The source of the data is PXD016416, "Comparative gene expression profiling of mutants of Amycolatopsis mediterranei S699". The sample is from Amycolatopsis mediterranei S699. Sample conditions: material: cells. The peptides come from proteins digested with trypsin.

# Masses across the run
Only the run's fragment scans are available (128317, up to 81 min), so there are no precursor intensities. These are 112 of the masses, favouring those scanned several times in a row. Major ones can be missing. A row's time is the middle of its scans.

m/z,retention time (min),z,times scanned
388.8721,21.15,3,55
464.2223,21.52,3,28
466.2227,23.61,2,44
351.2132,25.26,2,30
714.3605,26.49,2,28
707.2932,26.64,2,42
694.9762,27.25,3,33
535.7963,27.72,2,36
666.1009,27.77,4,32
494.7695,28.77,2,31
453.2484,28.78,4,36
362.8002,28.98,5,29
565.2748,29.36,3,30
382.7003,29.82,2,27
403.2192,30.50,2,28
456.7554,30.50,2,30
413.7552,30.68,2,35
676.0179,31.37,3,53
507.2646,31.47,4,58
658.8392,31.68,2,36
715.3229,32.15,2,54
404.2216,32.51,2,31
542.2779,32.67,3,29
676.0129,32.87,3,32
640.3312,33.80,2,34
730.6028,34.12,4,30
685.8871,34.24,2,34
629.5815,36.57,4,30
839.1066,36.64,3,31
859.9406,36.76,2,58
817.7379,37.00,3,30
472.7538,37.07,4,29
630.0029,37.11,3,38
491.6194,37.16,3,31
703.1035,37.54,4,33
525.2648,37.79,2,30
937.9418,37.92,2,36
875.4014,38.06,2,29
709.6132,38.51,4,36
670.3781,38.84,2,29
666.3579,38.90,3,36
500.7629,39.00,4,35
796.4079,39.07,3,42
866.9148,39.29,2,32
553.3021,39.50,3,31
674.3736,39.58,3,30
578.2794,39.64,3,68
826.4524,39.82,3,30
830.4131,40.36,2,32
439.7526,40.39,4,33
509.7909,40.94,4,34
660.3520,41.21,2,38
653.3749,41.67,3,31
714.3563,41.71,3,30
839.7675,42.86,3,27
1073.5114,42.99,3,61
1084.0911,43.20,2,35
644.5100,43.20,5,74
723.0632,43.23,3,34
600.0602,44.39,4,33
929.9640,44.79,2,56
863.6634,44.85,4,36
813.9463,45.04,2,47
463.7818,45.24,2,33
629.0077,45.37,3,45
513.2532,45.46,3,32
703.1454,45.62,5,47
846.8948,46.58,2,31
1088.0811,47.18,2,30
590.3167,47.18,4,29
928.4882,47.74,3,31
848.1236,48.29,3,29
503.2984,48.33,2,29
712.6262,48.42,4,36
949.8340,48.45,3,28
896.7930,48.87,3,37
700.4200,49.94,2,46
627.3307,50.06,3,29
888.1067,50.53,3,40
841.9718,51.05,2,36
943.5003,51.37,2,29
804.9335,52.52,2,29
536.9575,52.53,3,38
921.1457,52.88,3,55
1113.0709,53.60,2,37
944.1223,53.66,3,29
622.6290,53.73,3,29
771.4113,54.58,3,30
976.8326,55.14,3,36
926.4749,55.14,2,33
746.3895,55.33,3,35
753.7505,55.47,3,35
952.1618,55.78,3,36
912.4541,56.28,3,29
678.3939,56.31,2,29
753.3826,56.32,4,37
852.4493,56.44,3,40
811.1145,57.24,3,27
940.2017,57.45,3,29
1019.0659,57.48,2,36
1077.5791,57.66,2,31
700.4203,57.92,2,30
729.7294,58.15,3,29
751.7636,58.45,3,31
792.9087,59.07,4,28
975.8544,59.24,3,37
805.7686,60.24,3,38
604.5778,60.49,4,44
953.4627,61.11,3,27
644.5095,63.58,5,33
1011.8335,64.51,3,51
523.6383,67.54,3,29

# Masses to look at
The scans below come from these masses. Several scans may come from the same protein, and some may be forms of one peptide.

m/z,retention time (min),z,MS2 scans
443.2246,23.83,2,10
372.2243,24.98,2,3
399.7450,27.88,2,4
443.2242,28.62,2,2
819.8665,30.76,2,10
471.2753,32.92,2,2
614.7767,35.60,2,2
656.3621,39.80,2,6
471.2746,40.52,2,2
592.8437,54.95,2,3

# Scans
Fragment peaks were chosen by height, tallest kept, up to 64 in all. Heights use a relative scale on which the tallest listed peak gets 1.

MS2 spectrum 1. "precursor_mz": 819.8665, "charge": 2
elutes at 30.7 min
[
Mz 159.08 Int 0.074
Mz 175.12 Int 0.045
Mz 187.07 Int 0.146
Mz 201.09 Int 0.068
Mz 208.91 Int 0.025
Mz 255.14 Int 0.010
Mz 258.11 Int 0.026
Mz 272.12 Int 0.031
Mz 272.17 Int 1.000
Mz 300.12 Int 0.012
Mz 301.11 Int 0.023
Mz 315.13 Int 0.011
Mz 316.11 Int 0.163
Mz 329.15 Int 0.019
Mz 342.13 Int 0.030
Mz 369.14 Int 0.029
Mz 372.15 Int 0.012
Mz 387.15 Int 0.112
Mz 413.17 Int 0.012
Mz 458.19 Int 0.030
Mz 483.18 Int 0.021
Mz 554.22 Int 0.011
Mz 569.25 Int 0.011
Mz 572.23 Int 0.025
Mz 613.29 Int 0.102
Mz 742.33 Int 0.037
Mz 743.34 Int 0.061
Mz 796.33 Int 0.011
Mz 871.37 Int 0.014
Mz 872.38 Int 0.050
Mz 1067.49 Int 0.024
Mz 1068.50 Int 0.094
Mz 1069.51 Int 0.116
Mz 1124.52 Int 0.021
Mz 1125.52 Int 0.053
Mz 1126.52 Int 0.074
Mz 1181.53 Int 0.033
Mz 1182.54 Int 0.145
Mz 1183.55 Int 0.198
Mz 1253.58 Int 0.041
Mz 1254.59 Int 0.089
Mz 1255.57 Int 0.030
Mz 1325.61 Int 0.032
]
Matched peaks: 159.08 (a2), 175.12 (y1), 187.07 (b2), 201.09 (int. AE), 255.14 (y2-NH3), 272.12 (int. AEA), 272.17 (y2), 316.11 (b3), 329.15 (int. EAAG), 342.13 (int. PED), 369.14 (b4-H2O), 387.15 (b4), 458.19 (b5), 554.22 (b7-H2O), 572.23 (b7), 613.29 (y5), 742.33 (y6), 871.37 (y7), 1067.49 (y9), 1124.52 (y10), 1181.53 (y11)
Peptide matches:
1. DAEAAGGPVEEPEDPR (prob. 0.99)
Protein: Thioredoxin (RAM_08135, A0A9R0NT37)

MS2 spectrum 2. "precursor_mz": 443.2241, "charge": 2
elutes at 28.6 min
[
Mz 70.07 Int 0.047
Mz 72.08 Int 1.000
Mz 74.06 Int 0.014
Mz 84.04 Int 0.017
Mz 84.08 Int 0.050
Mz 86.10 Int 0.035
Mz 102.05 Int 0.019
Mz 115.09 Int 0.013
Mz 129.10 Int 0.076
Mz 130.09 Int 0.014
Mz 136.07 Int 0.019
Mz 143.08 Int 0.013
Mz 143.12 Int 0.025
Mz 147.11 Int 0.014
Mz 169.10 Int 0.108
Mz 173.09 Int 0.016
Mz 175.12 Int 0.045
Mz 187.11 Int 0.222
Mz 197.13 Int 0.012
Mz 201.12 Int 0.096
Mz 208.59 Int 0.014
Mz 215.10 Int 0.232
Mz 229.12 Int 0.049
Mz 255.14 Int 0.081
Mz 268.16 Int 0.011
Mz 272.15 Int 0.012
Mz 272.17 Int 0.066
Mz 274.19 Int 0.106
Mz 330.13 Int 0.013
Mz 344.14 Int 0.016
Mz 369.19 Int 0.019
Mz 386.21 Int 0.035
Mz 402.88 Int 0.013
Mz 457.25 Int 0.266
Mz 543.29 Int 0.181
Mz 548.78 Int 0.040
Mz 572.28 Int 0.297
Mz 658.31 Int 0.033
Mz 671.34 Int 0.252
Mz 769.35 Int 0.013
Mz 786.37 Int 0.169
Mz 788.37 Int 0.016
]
Matched peaks: 70.07 (imm. P), 72.08 (imm. V), 175.12 (y1), 187.11 (a2), 215.10 (b2), 255.14 (y2-NH3), 272.17 (y2), 330.13 (int. DVD), 369.19 (y3-NH3), 386.21 (y3), 457.25 (y4), 572.28 (y5), 671.34 (y6), 769.35 (y7-NH3), 786.37 (y7)
Peptide matches:
1. VDVDANPR (prob. 0.99)
Protein: Thioredoxin (RAM_08135, A0A9R0NT37)

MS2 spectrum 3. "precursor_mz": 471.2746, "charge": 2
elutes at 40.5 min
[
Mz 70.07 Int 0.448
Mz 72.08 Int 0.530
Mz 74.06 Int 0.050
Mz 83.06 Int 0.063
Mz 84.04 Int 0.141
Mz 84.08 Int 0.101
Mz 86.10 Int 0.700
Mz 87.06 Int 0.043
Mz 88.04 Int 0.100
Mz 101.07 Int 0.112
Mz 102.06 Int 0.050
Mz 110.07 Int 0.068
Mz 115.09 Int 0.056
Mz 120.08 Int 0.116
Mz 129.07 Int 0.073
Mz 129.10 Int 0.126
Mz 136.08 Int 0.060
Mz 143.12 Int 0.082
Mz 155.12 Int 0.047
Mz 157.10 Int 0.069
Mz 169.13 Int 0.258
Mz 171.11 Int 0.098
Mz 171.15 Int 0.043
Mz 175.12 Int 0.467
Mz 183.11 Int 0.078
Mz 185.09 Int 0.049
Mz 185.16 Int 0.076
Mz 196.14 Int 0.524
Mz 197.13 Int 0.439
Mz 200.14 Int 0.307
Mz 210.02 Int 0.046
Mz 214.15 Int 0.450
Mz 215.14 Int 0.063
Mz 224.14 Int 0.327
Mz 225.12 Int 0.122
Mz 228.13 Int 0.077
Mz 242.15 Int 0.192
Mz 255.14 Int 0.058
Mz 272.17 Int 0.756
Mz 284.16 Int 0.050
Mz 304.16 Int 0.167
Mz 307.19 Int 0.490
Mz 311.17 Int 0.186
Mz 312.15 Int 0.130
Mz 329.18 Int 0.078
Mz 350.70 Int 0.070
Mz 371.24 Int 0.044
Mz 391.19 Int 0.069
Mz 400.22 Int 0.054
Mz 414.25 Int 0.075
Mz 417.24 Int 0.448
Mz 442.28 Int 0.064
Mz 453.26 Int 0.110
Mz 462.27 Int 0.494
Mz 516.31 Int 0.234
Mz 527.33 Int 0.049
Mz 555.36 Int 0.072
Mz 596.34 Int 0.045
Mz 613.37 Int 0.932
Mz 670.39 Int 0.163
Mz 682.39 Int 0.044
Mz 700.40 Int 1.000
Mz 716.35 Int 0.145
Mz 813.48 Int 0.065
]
Matched peaks: 70.07 (imm. P), 72.08 (imm. V), 84.04 (imm. E-H2O), 86.10 (imm. L/I), 101.07 (a1), 102.06 (imm. E), 157.10 (int. SP-CO), 169.13 (int. PV-CO), 175.12 (y1), 185.09 (int. SP), 197.13 (int. PV), 214.15 (a2), 224.14 (b2-H2O), 225.12 (b2-NH3), 242.15 (b2), 284.16 (int. SPV), 304.16 (y2), 307.19 (y5^2), 311.17 (b3-H2O), 312.15 (b3-NH3), 329.18 (b3), 350.70 (y6^2), 400.22 (y3-NH3), 417.24 (y3), 462.27 (parent-H2O^2), 516.31 (y4), 596.34 (y5-NH3), 613.37 (y5), 682.39 (y6-H2O), 700.40 (y6), 813.48 (y7)
Peptide matches:
1. QLSPVLER (prob. 0.99)
Protein: Thioredoxin (RAM_08135, A0A9R0NT37)
Looks chimeric with: SSVDLAVPR (2+, m/z 472.26): 272.17 (y2), 371.24 (y3), 442.28 (y4), 555.36 (y5), 670.39 (y6)

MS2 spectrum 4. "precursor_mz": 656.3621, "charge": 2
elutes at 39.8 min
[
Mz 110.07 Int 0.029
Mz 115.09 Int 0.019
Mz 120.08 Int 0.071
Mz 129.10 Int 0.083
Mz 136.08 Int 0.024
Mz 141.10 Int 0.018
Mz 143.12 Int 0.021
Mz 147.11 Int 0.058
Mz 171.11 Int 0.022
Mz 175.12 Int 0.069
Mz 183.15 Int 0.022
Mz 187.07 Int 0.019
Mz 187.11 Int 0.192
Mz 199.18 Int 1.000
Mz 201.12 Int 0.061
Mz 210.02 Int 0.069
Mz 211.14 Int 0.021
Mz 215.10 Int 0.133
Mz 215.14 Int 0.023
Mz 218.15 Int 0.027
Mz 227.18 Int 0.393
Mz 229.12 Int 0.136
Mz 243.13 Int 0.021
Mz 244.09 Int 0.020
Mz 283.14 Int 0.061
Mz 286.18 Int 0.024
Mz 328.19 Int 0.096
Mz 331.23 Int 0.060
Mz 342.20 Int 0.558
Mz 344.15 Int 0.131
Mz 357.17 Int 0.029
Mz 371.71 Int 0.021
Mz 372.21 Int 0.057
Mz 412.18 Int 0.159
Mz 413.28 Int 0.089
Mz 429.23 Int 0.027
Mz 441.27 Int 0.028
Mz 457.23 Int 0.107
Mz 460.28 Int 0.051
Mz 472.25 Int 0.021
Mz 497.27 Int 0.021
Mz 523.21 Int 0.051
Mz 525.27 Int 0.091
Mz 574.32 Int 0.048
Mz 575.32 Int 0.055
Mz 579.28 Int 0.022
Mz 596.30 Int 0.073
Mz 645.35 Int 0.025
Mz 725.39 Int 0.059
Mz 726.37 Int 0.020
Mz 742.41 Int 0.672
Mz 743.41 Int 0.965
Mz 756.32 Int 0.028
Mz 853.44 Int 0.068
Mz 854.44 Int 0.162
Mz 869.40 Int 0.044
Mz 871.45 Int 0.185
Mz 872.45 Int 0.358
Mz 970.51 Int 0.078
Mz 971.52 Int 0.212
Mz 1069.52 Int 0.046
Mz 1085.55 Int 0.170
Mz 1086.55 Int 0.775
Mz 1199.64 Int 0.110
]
Matched peaks: 129.10 (y1-H2O), 147.11 (y1), 187.11 (int. DV-CO), 199.18 (a2), 201.12 (y2-NH3), 215.10 (int. DV), 215.14 (int. EL-CO), 218.15 (y2), 227.18 (b2), 229.12 (int. LD), 243.13 (int. EL), 244.09 (int. NE), 283.14 (int. PAN), 328.19 (int. LDV), 331.23 (y3), 342.20 (b3), 344.15 (int. DVE), 357.17 (int. NEL), 371.71 (y7^2), 412.18 (int. EPAN), 413.28 (a4), 441.27 (b4), 457.23 (int. LDVE), 460.28 (y4), 574.32 (y5), 596.30 (int. PANELA), 645.35 (y6), 725.39 (y7-NH3), 742.41 (y7), 853.44 (y8-H2O), 871.45 (y8), 970.51 (y9), 1085.55 (y10)
Peptide matches:
1. ILDVEPANELAK (prob. 0.99)
Protein: Thioredoxin (RAM_08135, A0A9R0NT37)

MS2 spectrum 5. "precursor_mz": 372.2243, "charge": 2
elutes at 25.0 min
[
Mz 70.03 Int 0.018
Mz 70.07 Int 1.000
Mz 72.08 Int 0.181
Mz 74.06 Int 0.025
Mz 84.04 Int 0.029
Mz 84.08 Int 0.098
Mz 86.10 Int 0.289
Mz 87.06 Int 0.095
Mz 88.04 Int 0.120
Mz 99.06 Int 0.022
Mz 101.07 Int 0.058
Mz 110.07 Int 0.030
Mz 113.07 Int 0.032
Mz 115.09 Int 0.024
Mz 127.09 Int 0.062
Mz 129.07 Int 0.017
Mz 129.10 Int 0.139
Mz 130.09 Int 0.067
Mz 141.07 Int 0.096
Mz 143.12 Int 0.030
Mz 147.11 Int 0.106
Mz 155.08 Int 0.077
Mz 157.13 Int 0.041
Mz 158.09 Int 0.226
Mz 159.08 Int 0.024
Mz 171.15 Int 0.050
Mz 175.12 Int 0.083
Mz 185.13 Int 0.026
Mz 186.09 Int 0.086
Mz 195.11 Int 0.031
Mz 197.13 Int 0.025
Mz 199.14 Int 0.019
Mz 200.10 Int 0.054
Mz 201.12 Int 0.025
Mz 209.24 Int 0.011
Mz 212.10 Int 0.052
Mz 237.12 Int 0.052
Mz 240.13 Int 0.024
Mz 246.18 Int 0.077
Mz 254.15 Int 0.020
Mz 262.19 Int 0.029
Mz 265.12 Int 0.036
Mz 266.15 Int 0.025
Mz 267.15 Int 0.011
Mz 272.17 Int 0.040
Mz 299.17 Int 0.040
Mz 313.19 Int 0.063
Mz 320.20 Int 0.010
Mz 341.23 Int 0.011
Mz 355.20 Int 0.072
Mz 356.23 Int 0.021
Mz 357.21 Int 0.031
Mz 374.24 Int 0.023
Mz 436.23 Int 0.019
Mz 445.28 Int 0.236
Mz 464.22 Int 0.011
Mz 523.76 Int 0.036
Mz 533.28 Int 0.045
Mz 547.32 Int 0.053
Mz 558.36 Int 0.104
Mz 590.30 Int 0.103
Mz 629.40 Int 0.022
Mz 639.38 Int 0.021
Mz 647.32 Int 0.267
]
Matched peaks: 72.08 (imm. V), 84.04 (imm. Q-NH3), 84.08 (imm. K-NH3), 86.10 (imm. L/I), 87.06 (a1), 101.07 (imm. Q), 129.10 (y1-H2O), 130.09 (y1-NH3), 147.11 (y1), 158.09 (a2), 186.09 (b2), 246.18 (y2), 299.17 (b3), 313.19 (int. LAQ), 356.23 (y3-H2O), 357.21 (y3-NH3), 374.24 (y3), 445.28 (y4), 558.36 (y5), 629.40 (y6)
Peptide matches:
1. NALAQVK (prob. 0.99)
Protein: Thioredoxin (RAM_08135, A0A9R0NT37)

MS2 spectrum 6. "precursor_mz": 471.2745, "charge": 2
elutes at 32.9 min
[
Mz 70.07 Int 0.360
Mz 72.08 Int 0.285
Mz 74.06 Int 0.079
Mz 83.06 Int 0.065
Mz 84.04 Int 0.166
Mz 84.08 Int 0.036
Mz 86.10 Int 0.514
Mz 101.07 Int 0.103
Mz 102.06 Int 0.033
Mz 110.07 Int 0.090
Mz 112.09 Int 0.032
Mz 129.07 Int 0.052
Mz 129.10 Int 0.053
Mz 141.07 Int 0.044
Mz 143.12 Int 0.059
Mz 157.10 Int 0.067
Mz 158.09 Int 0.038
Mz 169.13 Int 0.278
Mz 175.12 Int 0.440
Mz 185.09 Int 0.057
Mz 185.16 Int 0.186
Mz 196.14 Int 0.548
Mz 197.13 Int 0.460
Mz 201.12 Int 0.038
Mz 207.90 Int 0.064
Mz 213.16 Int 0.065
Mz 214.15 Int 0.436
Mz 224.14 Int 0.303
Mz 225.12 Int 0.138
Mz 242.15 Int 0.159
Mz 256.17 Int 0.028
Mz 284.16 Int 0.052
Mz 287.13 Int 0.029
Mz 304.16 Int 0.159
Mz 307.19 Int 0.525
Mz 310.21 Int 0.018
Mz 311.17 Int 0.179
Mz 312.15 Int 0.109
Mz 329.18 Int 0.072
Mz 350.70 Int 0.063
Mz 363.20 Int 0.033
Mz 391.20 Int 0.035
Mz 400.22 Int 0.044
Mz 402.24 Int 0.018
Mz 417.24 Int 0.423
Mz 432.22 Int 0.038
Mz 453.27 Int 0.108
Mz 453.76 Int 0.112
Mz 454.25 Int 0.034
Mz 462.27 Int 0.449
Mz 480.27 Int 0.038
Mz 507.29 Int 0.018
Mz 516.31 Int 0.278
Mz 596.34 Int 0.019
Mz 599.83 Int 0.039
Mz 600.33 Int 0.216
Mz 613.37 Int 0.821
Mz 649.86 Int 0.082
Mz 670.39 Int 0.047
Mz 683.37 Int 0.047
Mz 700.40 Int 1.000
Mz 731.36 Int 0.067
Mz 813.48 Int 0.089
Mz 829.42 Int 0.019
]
The same precursor as scan 3, but 8 min earlier. The peaks in common include that scan's y2, y3, y4, y5, y5^2, y6, y6^2 and y7.
Matched peaks: 70.07 (imm. P), 72.08 (imm. V), 84.04 (imm. E-H2O), 86.10 (imm. L/I), 101.07 (a1), 102.06 (imm. E), 112.09 (imm. R-NH3), 157.10 (int. SP-CO), 158.09 (y1-NH3), 169.13 (int. PV-CO), 175.12 (y1), 185.09 (int. SP), 185.16 (int. VL-CO), 197.13 (int. PV), 201.12 (int. LS), 213.16 (int. VL), 214.15 (a2), 224.14 (b2-H2O), 225.12 (b2-NH3), 242.15 (b2), 284.16 (int. SPV), 287.13 (y2-NH3), 304.16 (y2), 307.19 (y5^2), 310.21 (int. PVL), 311.17 (b3-H2O), 312.15 (b3-NH3), 329.18 (b3), 350.70 (y6^2), 400.22 (y3-NH3), 417.24 (y3), 462.27 (parent-H2O^2), 507.29 (b5-H2O), 516.31 (y4), 596.34 (y5-NH3), 613.37 (y5), 683.37 (y6-NH3), 700.40 (y6), 813.48 (y7)
Peptide matches:
1. QLSPVLER (prob. 0.99)
Protein: Thioredoxin (RAM_08135, A0A9R0NT37)

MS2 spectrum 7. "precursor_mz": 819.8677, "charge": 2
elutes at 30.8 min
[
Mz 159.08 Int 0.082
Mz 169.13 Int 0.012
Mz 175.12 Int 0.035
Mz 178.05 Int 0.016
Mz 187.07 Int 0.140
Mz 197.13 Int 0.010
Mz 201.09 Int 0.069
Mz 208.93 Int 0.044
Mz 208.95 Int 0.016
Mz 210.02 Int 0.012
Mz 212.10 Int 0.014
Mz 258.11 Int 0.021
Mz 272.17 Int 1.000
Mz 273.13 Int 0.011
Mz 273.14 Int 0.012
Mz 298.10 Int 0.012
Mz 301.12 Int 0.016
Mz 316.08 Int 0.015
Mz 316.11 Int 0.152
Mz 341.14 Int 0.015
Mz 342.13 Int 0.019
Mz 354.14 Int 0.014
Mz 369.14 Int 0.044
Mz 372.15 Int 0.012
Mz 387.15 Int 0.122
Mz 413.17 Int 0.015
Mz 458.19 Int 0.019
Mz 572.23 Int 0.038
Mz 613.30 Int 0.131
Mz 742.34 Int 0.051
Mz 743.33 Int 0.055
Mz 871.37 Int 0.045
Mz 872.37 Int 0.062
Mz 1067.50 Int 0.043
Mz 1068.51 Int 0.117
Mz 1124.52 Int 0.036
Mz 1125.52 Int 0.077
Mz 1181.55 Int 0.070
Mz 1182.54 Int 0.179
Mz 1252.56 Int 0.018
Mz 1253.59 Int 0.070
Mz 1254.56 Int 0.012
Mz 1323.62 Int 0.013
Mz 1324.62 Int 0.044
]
The same precursor as scan 1 and at about the same time. The peaks in common include scan 1's y1, y2, y5, y6, y7, y9, y10 and y11.
Matched peaks: 159.08 (a2), 169.13 (int. PV-CO), 175.12 (y1), 187.07 (b2), 197.13 (int. PV), 201.09 (int. AE), 212.10 (int. GGP), 272.17 (y2), 298.10 (b3-H2O), 316.11 (b3), 342.13 (int. PED), 369.14 (b4-H2O), 387.15 (b4), 458.19 (b5), 572.23 (b7), 613.30 (y5), 742.34 (y6), 871.37 (y7), 1067.50 (y9), 1124.52 (y10), 1181.55 (y11), 1323.62 (y13)
Peptide matches:
1. DAEAAGGPVEEPEDPR (prob. 0.99)
Protein: Thioredoxin (RAM_08135, A0A9R0NT37)

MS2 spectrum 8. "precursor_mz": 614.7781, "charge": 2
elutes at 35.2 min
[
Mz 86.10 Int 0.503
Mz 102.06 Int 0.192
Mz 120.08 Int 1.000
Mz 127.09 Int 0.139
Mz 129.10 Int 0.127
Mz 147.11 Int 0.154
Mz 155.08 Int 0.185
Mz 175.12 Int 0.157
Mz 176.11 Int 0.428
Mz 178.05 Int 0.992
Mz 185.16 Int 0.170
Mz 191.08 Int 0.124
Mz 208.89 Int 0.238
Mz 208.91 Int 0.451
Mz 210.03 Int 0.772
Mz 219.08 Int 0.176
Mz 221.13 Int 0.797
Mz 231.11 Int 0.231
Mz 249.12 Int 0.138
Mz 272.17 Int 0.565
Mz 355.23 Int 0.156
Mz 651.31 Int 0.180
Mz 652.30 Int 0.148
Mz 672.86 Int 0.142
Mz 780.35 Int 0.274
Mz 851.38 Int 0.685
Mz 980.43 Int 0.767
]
Matched peaks: 102.06 (imm. E), 120.08 (imm. F), 175.12 (y1), 221.13 (a2), 231.11 (b2-H2O), 249.12 (b2), 651.31 (y5), 780.35 (y6), 851.38 (y7), 980.43 (y8)
Peptide matches:
1. FTEAEEAFER (prob. 0.99)
Protein: Thioredoxin (RAM_08135, A0A9R0NT37)

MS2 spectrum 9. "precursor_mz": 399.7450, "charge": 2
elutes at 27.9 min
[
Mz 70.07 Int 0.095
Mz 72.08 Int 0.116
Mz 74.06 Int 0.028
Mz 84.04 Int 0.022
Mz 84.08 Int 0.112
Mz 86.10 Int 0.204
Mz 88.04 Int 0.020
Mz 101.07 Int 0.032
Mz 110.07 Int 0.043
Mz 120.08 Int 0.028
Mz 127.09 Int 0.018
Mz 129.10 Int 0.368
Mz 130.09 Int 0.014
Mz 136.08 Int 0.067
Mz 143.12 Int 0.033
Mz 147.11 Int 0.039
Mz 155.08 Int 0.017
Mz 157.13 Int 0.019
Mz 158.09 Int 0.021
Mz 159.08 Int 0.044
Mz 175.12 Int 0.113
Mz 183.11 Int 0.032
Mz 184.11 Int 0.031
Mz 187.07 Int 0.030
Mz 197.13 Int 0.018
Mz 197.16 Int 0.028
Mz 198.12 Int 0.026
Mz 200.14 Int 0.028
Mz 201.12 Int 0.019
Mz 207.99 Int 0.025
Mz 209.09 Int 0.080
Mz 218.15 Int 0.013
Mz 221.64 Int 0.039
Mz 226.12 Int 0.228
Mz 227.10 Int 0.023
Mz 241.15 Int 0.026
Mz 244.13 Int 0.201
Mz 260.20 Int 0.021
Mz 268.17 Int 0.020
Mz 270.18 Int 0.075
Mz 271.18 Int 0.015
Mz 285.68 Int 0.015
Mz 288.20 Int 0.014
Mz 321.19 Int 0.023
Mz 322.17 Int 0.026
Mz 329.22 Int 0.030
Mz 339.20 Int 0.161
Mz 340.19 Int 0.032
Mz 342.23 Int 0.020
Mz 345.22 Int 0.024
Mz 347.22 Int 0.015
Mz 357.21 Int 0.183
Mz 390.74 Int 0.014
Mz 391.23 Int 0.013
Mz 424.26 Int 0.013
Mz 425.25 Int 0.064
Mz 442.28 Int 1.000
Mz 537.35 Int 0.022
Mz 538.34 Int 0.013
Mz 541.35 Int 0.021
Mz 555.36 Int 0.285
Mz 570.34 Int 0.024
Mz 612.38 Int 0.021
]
Matched peaks: 70.07 (imm. P), 84.08 (imm. K-NH3), 86.10 (imm. L/I), 88.04 (a1), 127.09 (int. PG-CO), 155.08 (int. PG), 158.09 (y1-NH3), 175.12 (y1), 221.64 (y4^2), 226.12 (b2-H2O), 244.13 (b2), 268.17 (int. LPG), 271.18 (y2-NH3), 288.20 (y2), 329.22 (a3), 339.20 (b3-H2O), 340.19 (b3-NH3), 342.23 (y6^2), 345.22 (y3), 357.21 (b3), 390.74 (parent-H2O^2), 391.23 (parent-NH3^2), 425.25 (y4-NH3), 442.28 (y4), 538.34 (y5-NH3), 555.36 (y5)
Peptide matches:
1. DKLPGIR (prob. 0.95)
Protein: Thioredoxin (RAM_08135, A0A9R0NT37)

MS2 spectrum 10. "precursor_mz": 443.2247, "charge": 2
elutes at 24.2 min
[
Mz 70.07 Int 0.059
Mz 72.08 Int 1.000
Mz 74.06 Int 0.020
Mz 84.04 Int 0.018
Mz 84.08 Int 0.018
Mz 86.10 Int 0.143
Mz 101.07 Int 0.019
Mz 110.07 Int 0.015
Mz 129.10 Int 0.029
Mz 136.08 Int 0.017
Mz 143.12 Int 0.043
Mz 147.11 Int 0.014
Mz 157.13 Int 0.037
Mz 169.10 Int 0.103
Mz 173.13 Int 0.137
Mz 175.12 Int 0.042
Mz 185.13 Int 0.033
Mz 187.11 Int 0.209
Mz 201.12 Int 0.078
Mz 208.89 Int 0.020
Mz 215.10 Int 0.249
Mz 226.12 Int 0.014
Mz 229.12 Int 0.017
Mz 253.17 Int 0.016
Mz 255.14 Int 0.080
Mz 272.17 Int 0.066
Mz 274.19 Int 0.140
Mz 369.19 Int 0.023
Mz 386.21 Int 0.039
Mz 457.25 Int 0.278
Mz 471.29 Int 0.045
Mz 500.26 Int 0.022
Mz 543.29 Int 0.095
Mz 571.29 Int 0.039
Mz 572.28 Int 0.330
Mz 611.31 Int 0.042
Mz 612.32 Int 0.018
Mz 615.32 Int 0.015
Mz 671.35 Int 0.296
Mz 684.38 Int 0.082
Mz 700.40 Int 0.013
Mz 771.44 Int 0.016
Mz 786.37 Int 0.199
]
The same precursor as scan 2, but 4 min earlier. Shared peaks include scan 2's b2, y1, y2, y3, y4, y5, y6 and y7.
Matched peaks: 70.07 (imm. P), 72.08 (imm. V), 175.12 (y1), 187.11 (a2), 215.10 (b2), 255.14 (y2-NH3), 272.17 (y2), 369.19 (y3-NH3), 386.21 (y3), 457.25 (y4), 572.28 (y5), 671.35 (y6), 786.37 (y7)
Peptide matches:
1. VDVDANPR (prob. 0.99)
Protein: Thioredoxin (RAM_08135, A0A9R0NT37)

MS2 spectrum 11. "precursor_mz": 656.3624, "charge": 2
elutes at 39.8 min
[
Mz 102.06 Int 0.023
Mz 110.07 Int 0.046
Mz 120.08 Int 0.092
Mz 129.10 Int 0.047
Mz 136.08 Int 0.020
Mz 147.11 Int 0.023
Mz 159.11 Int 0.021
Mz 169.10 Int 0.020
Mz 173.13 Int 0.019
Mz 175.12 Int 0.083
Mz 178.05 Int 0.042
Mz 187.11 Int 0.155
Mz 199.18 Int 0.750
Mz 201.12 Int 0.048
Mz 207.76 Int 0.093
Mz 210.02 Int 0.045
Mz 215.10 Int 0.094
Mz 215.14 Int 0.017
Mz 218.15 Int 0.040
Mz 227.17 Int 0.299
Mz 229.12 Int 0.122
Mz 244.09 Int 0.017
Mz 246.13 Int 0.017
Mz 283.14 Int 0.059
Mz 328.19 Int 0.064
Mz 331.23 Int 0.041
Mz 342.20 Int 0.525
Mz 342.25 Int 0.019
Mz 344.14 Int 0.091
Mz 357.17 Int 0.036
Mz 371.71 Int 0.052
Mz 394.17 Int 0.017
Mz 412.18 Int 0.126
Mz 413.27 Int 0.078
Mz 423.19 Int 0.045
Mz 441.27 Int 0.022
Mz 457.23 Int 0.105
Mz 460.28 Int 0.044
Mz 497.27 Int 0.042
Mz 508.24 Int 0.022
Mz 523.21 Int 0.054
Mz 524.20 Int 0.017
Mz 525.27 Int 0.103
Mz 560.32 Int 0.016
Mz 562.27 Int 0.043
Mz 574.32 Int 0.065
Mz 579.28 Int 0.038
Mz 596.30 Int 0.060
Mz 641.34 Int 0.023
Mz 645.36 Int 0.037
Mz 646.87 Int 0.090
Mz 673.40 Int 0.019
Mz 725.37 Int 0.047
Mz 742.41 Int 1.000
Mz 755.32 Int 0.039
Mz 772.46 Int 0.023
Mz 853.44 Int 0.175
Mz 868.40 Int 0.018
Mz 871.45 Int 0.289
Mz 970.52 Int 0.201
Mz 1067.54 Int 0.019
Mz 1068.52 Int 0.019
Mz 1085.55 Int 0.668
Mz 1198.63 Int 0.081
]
The same precursor as scan 4 and at about the same time. The peaks in common include scan 4's y4, y5, y6, y7, y7^2, y8, y9 and y10.
Matched peaks: 102.06 (imm. E), 129.10 (y1-H2O), 147.11 (y1), 169.10 (int. PA), 187.11 (int. DV-CO), 199.18 (a2), 201.12 (y2-NH3), 215.10 (int. DV), 218.15 (y2), 227.17 (b2), 229.12 (int. LD), 244.09 (int. NE), 283.14 (int. PAN), 328.19 (int. LDV), 331.23 (y3), 342.20 (b3), 344.14 (int. DVE), 357.17 (int. NEL), 371.71 (y7^2), 412.18 (int. EPAN), 413.27 (a4), 441.27 (b4), 457.23 (int. LDVE), 460.28 (y4), 525.27 (int. PANEL), 574.32 (y5), 596.30 (int. PANELA), 645.36 (y6), 742.41 (y7), 853.44 (y8-H2O), 871.45 (y8), 970.52 (y9), 1067.54 (y10-H2O), 1068.52 (y10-NH3), 1085.55 (y10), 1198.63 (y11)
Peptide matches:
1. ILDVEPANELAK (prob. 0.99)
Protein: Thioredoxin (RAM_08135, A0A9R0NT37)

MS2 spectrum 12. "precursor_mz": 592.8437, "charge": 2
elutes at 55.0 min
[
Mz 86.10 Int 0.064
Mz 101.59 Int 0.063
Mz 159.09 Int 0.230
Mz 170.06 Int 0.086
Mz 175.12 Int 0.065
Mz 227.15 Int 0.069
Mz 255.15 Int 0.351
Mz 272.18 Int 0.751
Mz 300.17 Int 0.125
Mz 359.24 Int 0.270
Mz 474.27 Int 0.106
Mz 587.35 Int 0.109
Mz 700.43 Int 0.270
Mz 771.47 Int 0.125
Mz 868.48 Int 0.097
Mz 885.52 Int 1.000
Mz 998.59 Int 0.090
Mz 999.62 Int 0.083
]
Matched peaks: 86.10 (imm. L/I), 159.09 (imm. W), 175.12 (y1), 272.18 (a2), 300.17 (b2), 359.24 (y3), 474.27 (y4), 587.35 (y5), 700.43 (y6), 771.47 (y7), 868.48 (y8-NH3), 885.52 (y8), 998.59 (y9)
Peptide matches:
1. WINALLDALR (prob. 0.99)
Protein: Thioredoxin (RAM_08135, A0A9R0NT37)

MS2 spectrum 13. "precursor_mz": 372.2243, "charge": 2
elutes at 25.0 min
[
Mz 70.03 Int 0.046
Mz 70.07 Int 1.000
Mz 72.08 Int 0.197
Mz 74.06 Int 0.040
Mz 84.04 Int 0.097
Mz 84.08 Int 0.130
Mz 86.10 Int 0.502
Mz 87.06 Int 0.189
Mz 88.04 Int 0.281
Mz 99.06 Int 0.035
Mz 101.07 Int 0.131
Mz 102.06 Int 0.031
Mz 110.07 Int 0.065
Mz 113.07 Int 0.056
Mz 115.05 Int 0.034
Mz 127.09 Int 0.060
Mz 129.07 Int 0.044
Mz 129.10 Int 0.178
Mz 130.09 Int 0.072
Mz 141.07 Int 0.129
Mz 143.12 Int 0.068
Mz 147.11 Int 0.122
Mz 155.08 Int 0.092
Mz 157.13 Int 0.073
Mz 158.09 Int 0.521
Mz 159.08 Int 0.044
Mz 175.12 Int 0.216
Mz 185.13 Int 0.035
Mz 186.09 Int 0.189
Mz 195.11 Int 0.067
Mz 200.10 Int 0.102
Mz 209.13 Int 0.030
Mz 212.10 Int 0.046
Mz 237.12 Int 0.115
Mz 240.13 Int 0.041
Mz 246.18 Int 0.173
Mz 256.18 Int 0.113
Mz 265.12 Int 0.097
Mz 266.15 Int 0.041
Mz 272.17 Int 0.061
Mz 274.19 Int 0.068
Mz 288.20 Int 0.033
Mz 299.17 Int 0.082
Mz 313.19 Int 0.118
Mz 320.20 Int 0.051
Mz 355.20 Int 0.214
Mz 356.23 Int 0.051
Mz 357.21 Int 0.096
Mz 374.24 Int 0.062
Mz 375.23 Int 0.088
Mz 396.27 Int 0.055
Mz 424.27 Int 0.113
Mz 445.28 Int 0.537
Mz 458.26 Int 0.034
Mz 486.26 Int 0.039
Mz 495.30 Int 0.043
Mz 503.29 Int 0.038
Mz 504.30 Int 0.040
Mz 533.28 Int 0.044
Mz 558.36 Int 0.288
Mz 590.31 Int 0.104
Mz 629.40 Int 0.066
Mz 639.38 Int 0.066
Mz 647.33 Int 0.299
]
Same precursor as scan 5 and at about the same time. Shared peaks include that scan's b2, b3, y1, y2, y3, y4, y5 and y6.
Matched peaks: 72.08 (imm. V), 84.04 (imm. Q-NH3), 84.08 (imm. K-NH3), 86.10 (imm. L/I), 87.06 (a1), 101.07 (imm. Q), 129.10 (y1-H2O), 130.09 (y1-NH3), 147.11 (y1), 158.09 (a2), 186.09 (b2), 246.18 (y2), 299.17 (b3), 313.19 (int. LAQ), 356.23 (y3-H2O), 357.21 (y3-NH3), 374.24 (y3), 445.28 (y4), 558.36 (y5), 629.40 (y6)
Peptide matches:
1. NALAQVK (prob. 0.99)
Protein: Thioredoxin (RAM_08135, A0A9R0NT37)
Looks chimeric with: RVPAADQSLR (3+, m/z 371.54): 175.12 (y1), 256.18 (b2), 288.20 (y2), 375.23 (y3), 424.27 (b4), 495.30 (b5), 503.29 (y4)

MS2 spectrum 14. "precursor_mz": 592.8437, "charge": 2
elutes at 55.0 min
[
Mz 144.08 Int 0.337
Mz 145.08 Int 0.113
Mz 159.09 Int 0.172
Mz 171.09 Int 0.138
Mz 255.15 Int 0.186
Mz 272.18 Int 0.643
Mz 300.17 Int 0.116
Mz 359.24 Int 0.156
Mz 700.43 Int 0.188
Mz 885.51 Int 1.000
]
The same precursor as scan 12 and at about the same time. Shared peaks include scan 12's b2, y3, y6 and y8.
Matched peaks: 159.09 (imm. W), 272.18 (a2), 300.17 (b2), 359.24 (y3), 700.43 (y6), 885.51 (y8)
Peptide matches:
1. WINALLDALR (prob. 0.90)
Protein: Thioredoxin (RAM_08135, A0A9R0NT37)

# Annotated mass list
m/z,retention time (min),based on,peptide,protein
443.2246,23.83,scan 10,VDVDANPR,Thioredoxin (A0A9R0NT37)
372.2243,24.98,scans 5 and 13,NALAQVK,Thioredoxin (A0A9R0NT37)
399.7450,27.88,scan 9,DKLPGIR,Thioredoxin (A0A9R0NT37)
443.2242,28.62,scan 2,VDVDANPR,Thioredoxin (A0A9R0NT37)
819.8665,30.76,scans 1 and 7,DAEAAGGPVEEPEDPR,Thioredoxin (A0A9R0NT37)
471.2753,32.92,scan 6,QLSPVLER,Thioredoxin (A0A9R0NT37)
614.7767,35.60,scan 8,FTEAEEAFER,Thioredoxin (A0A9R0NT37)
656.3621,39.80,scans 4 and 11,ILDVEPANELAK,Thioredoxin (A0A9R0NT37)
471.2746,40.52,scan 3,QLSPVLER,Thioredoxin (A0A9R0NT37)
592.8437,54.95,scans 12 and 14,WINALLDALR,Thioredoxin (A0A9R0NT37)

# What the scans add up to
- Scans 1, 2, 3, 4, 5, 6, 7, 8, 9, 10, 11, 12, 13 and 14: 8 peptides of Thioredoxin (RAM_08135, A0A9R0NT37). These scans cover residues 94-101, 115-122, 159-201 and 214-232 of its 323 residues.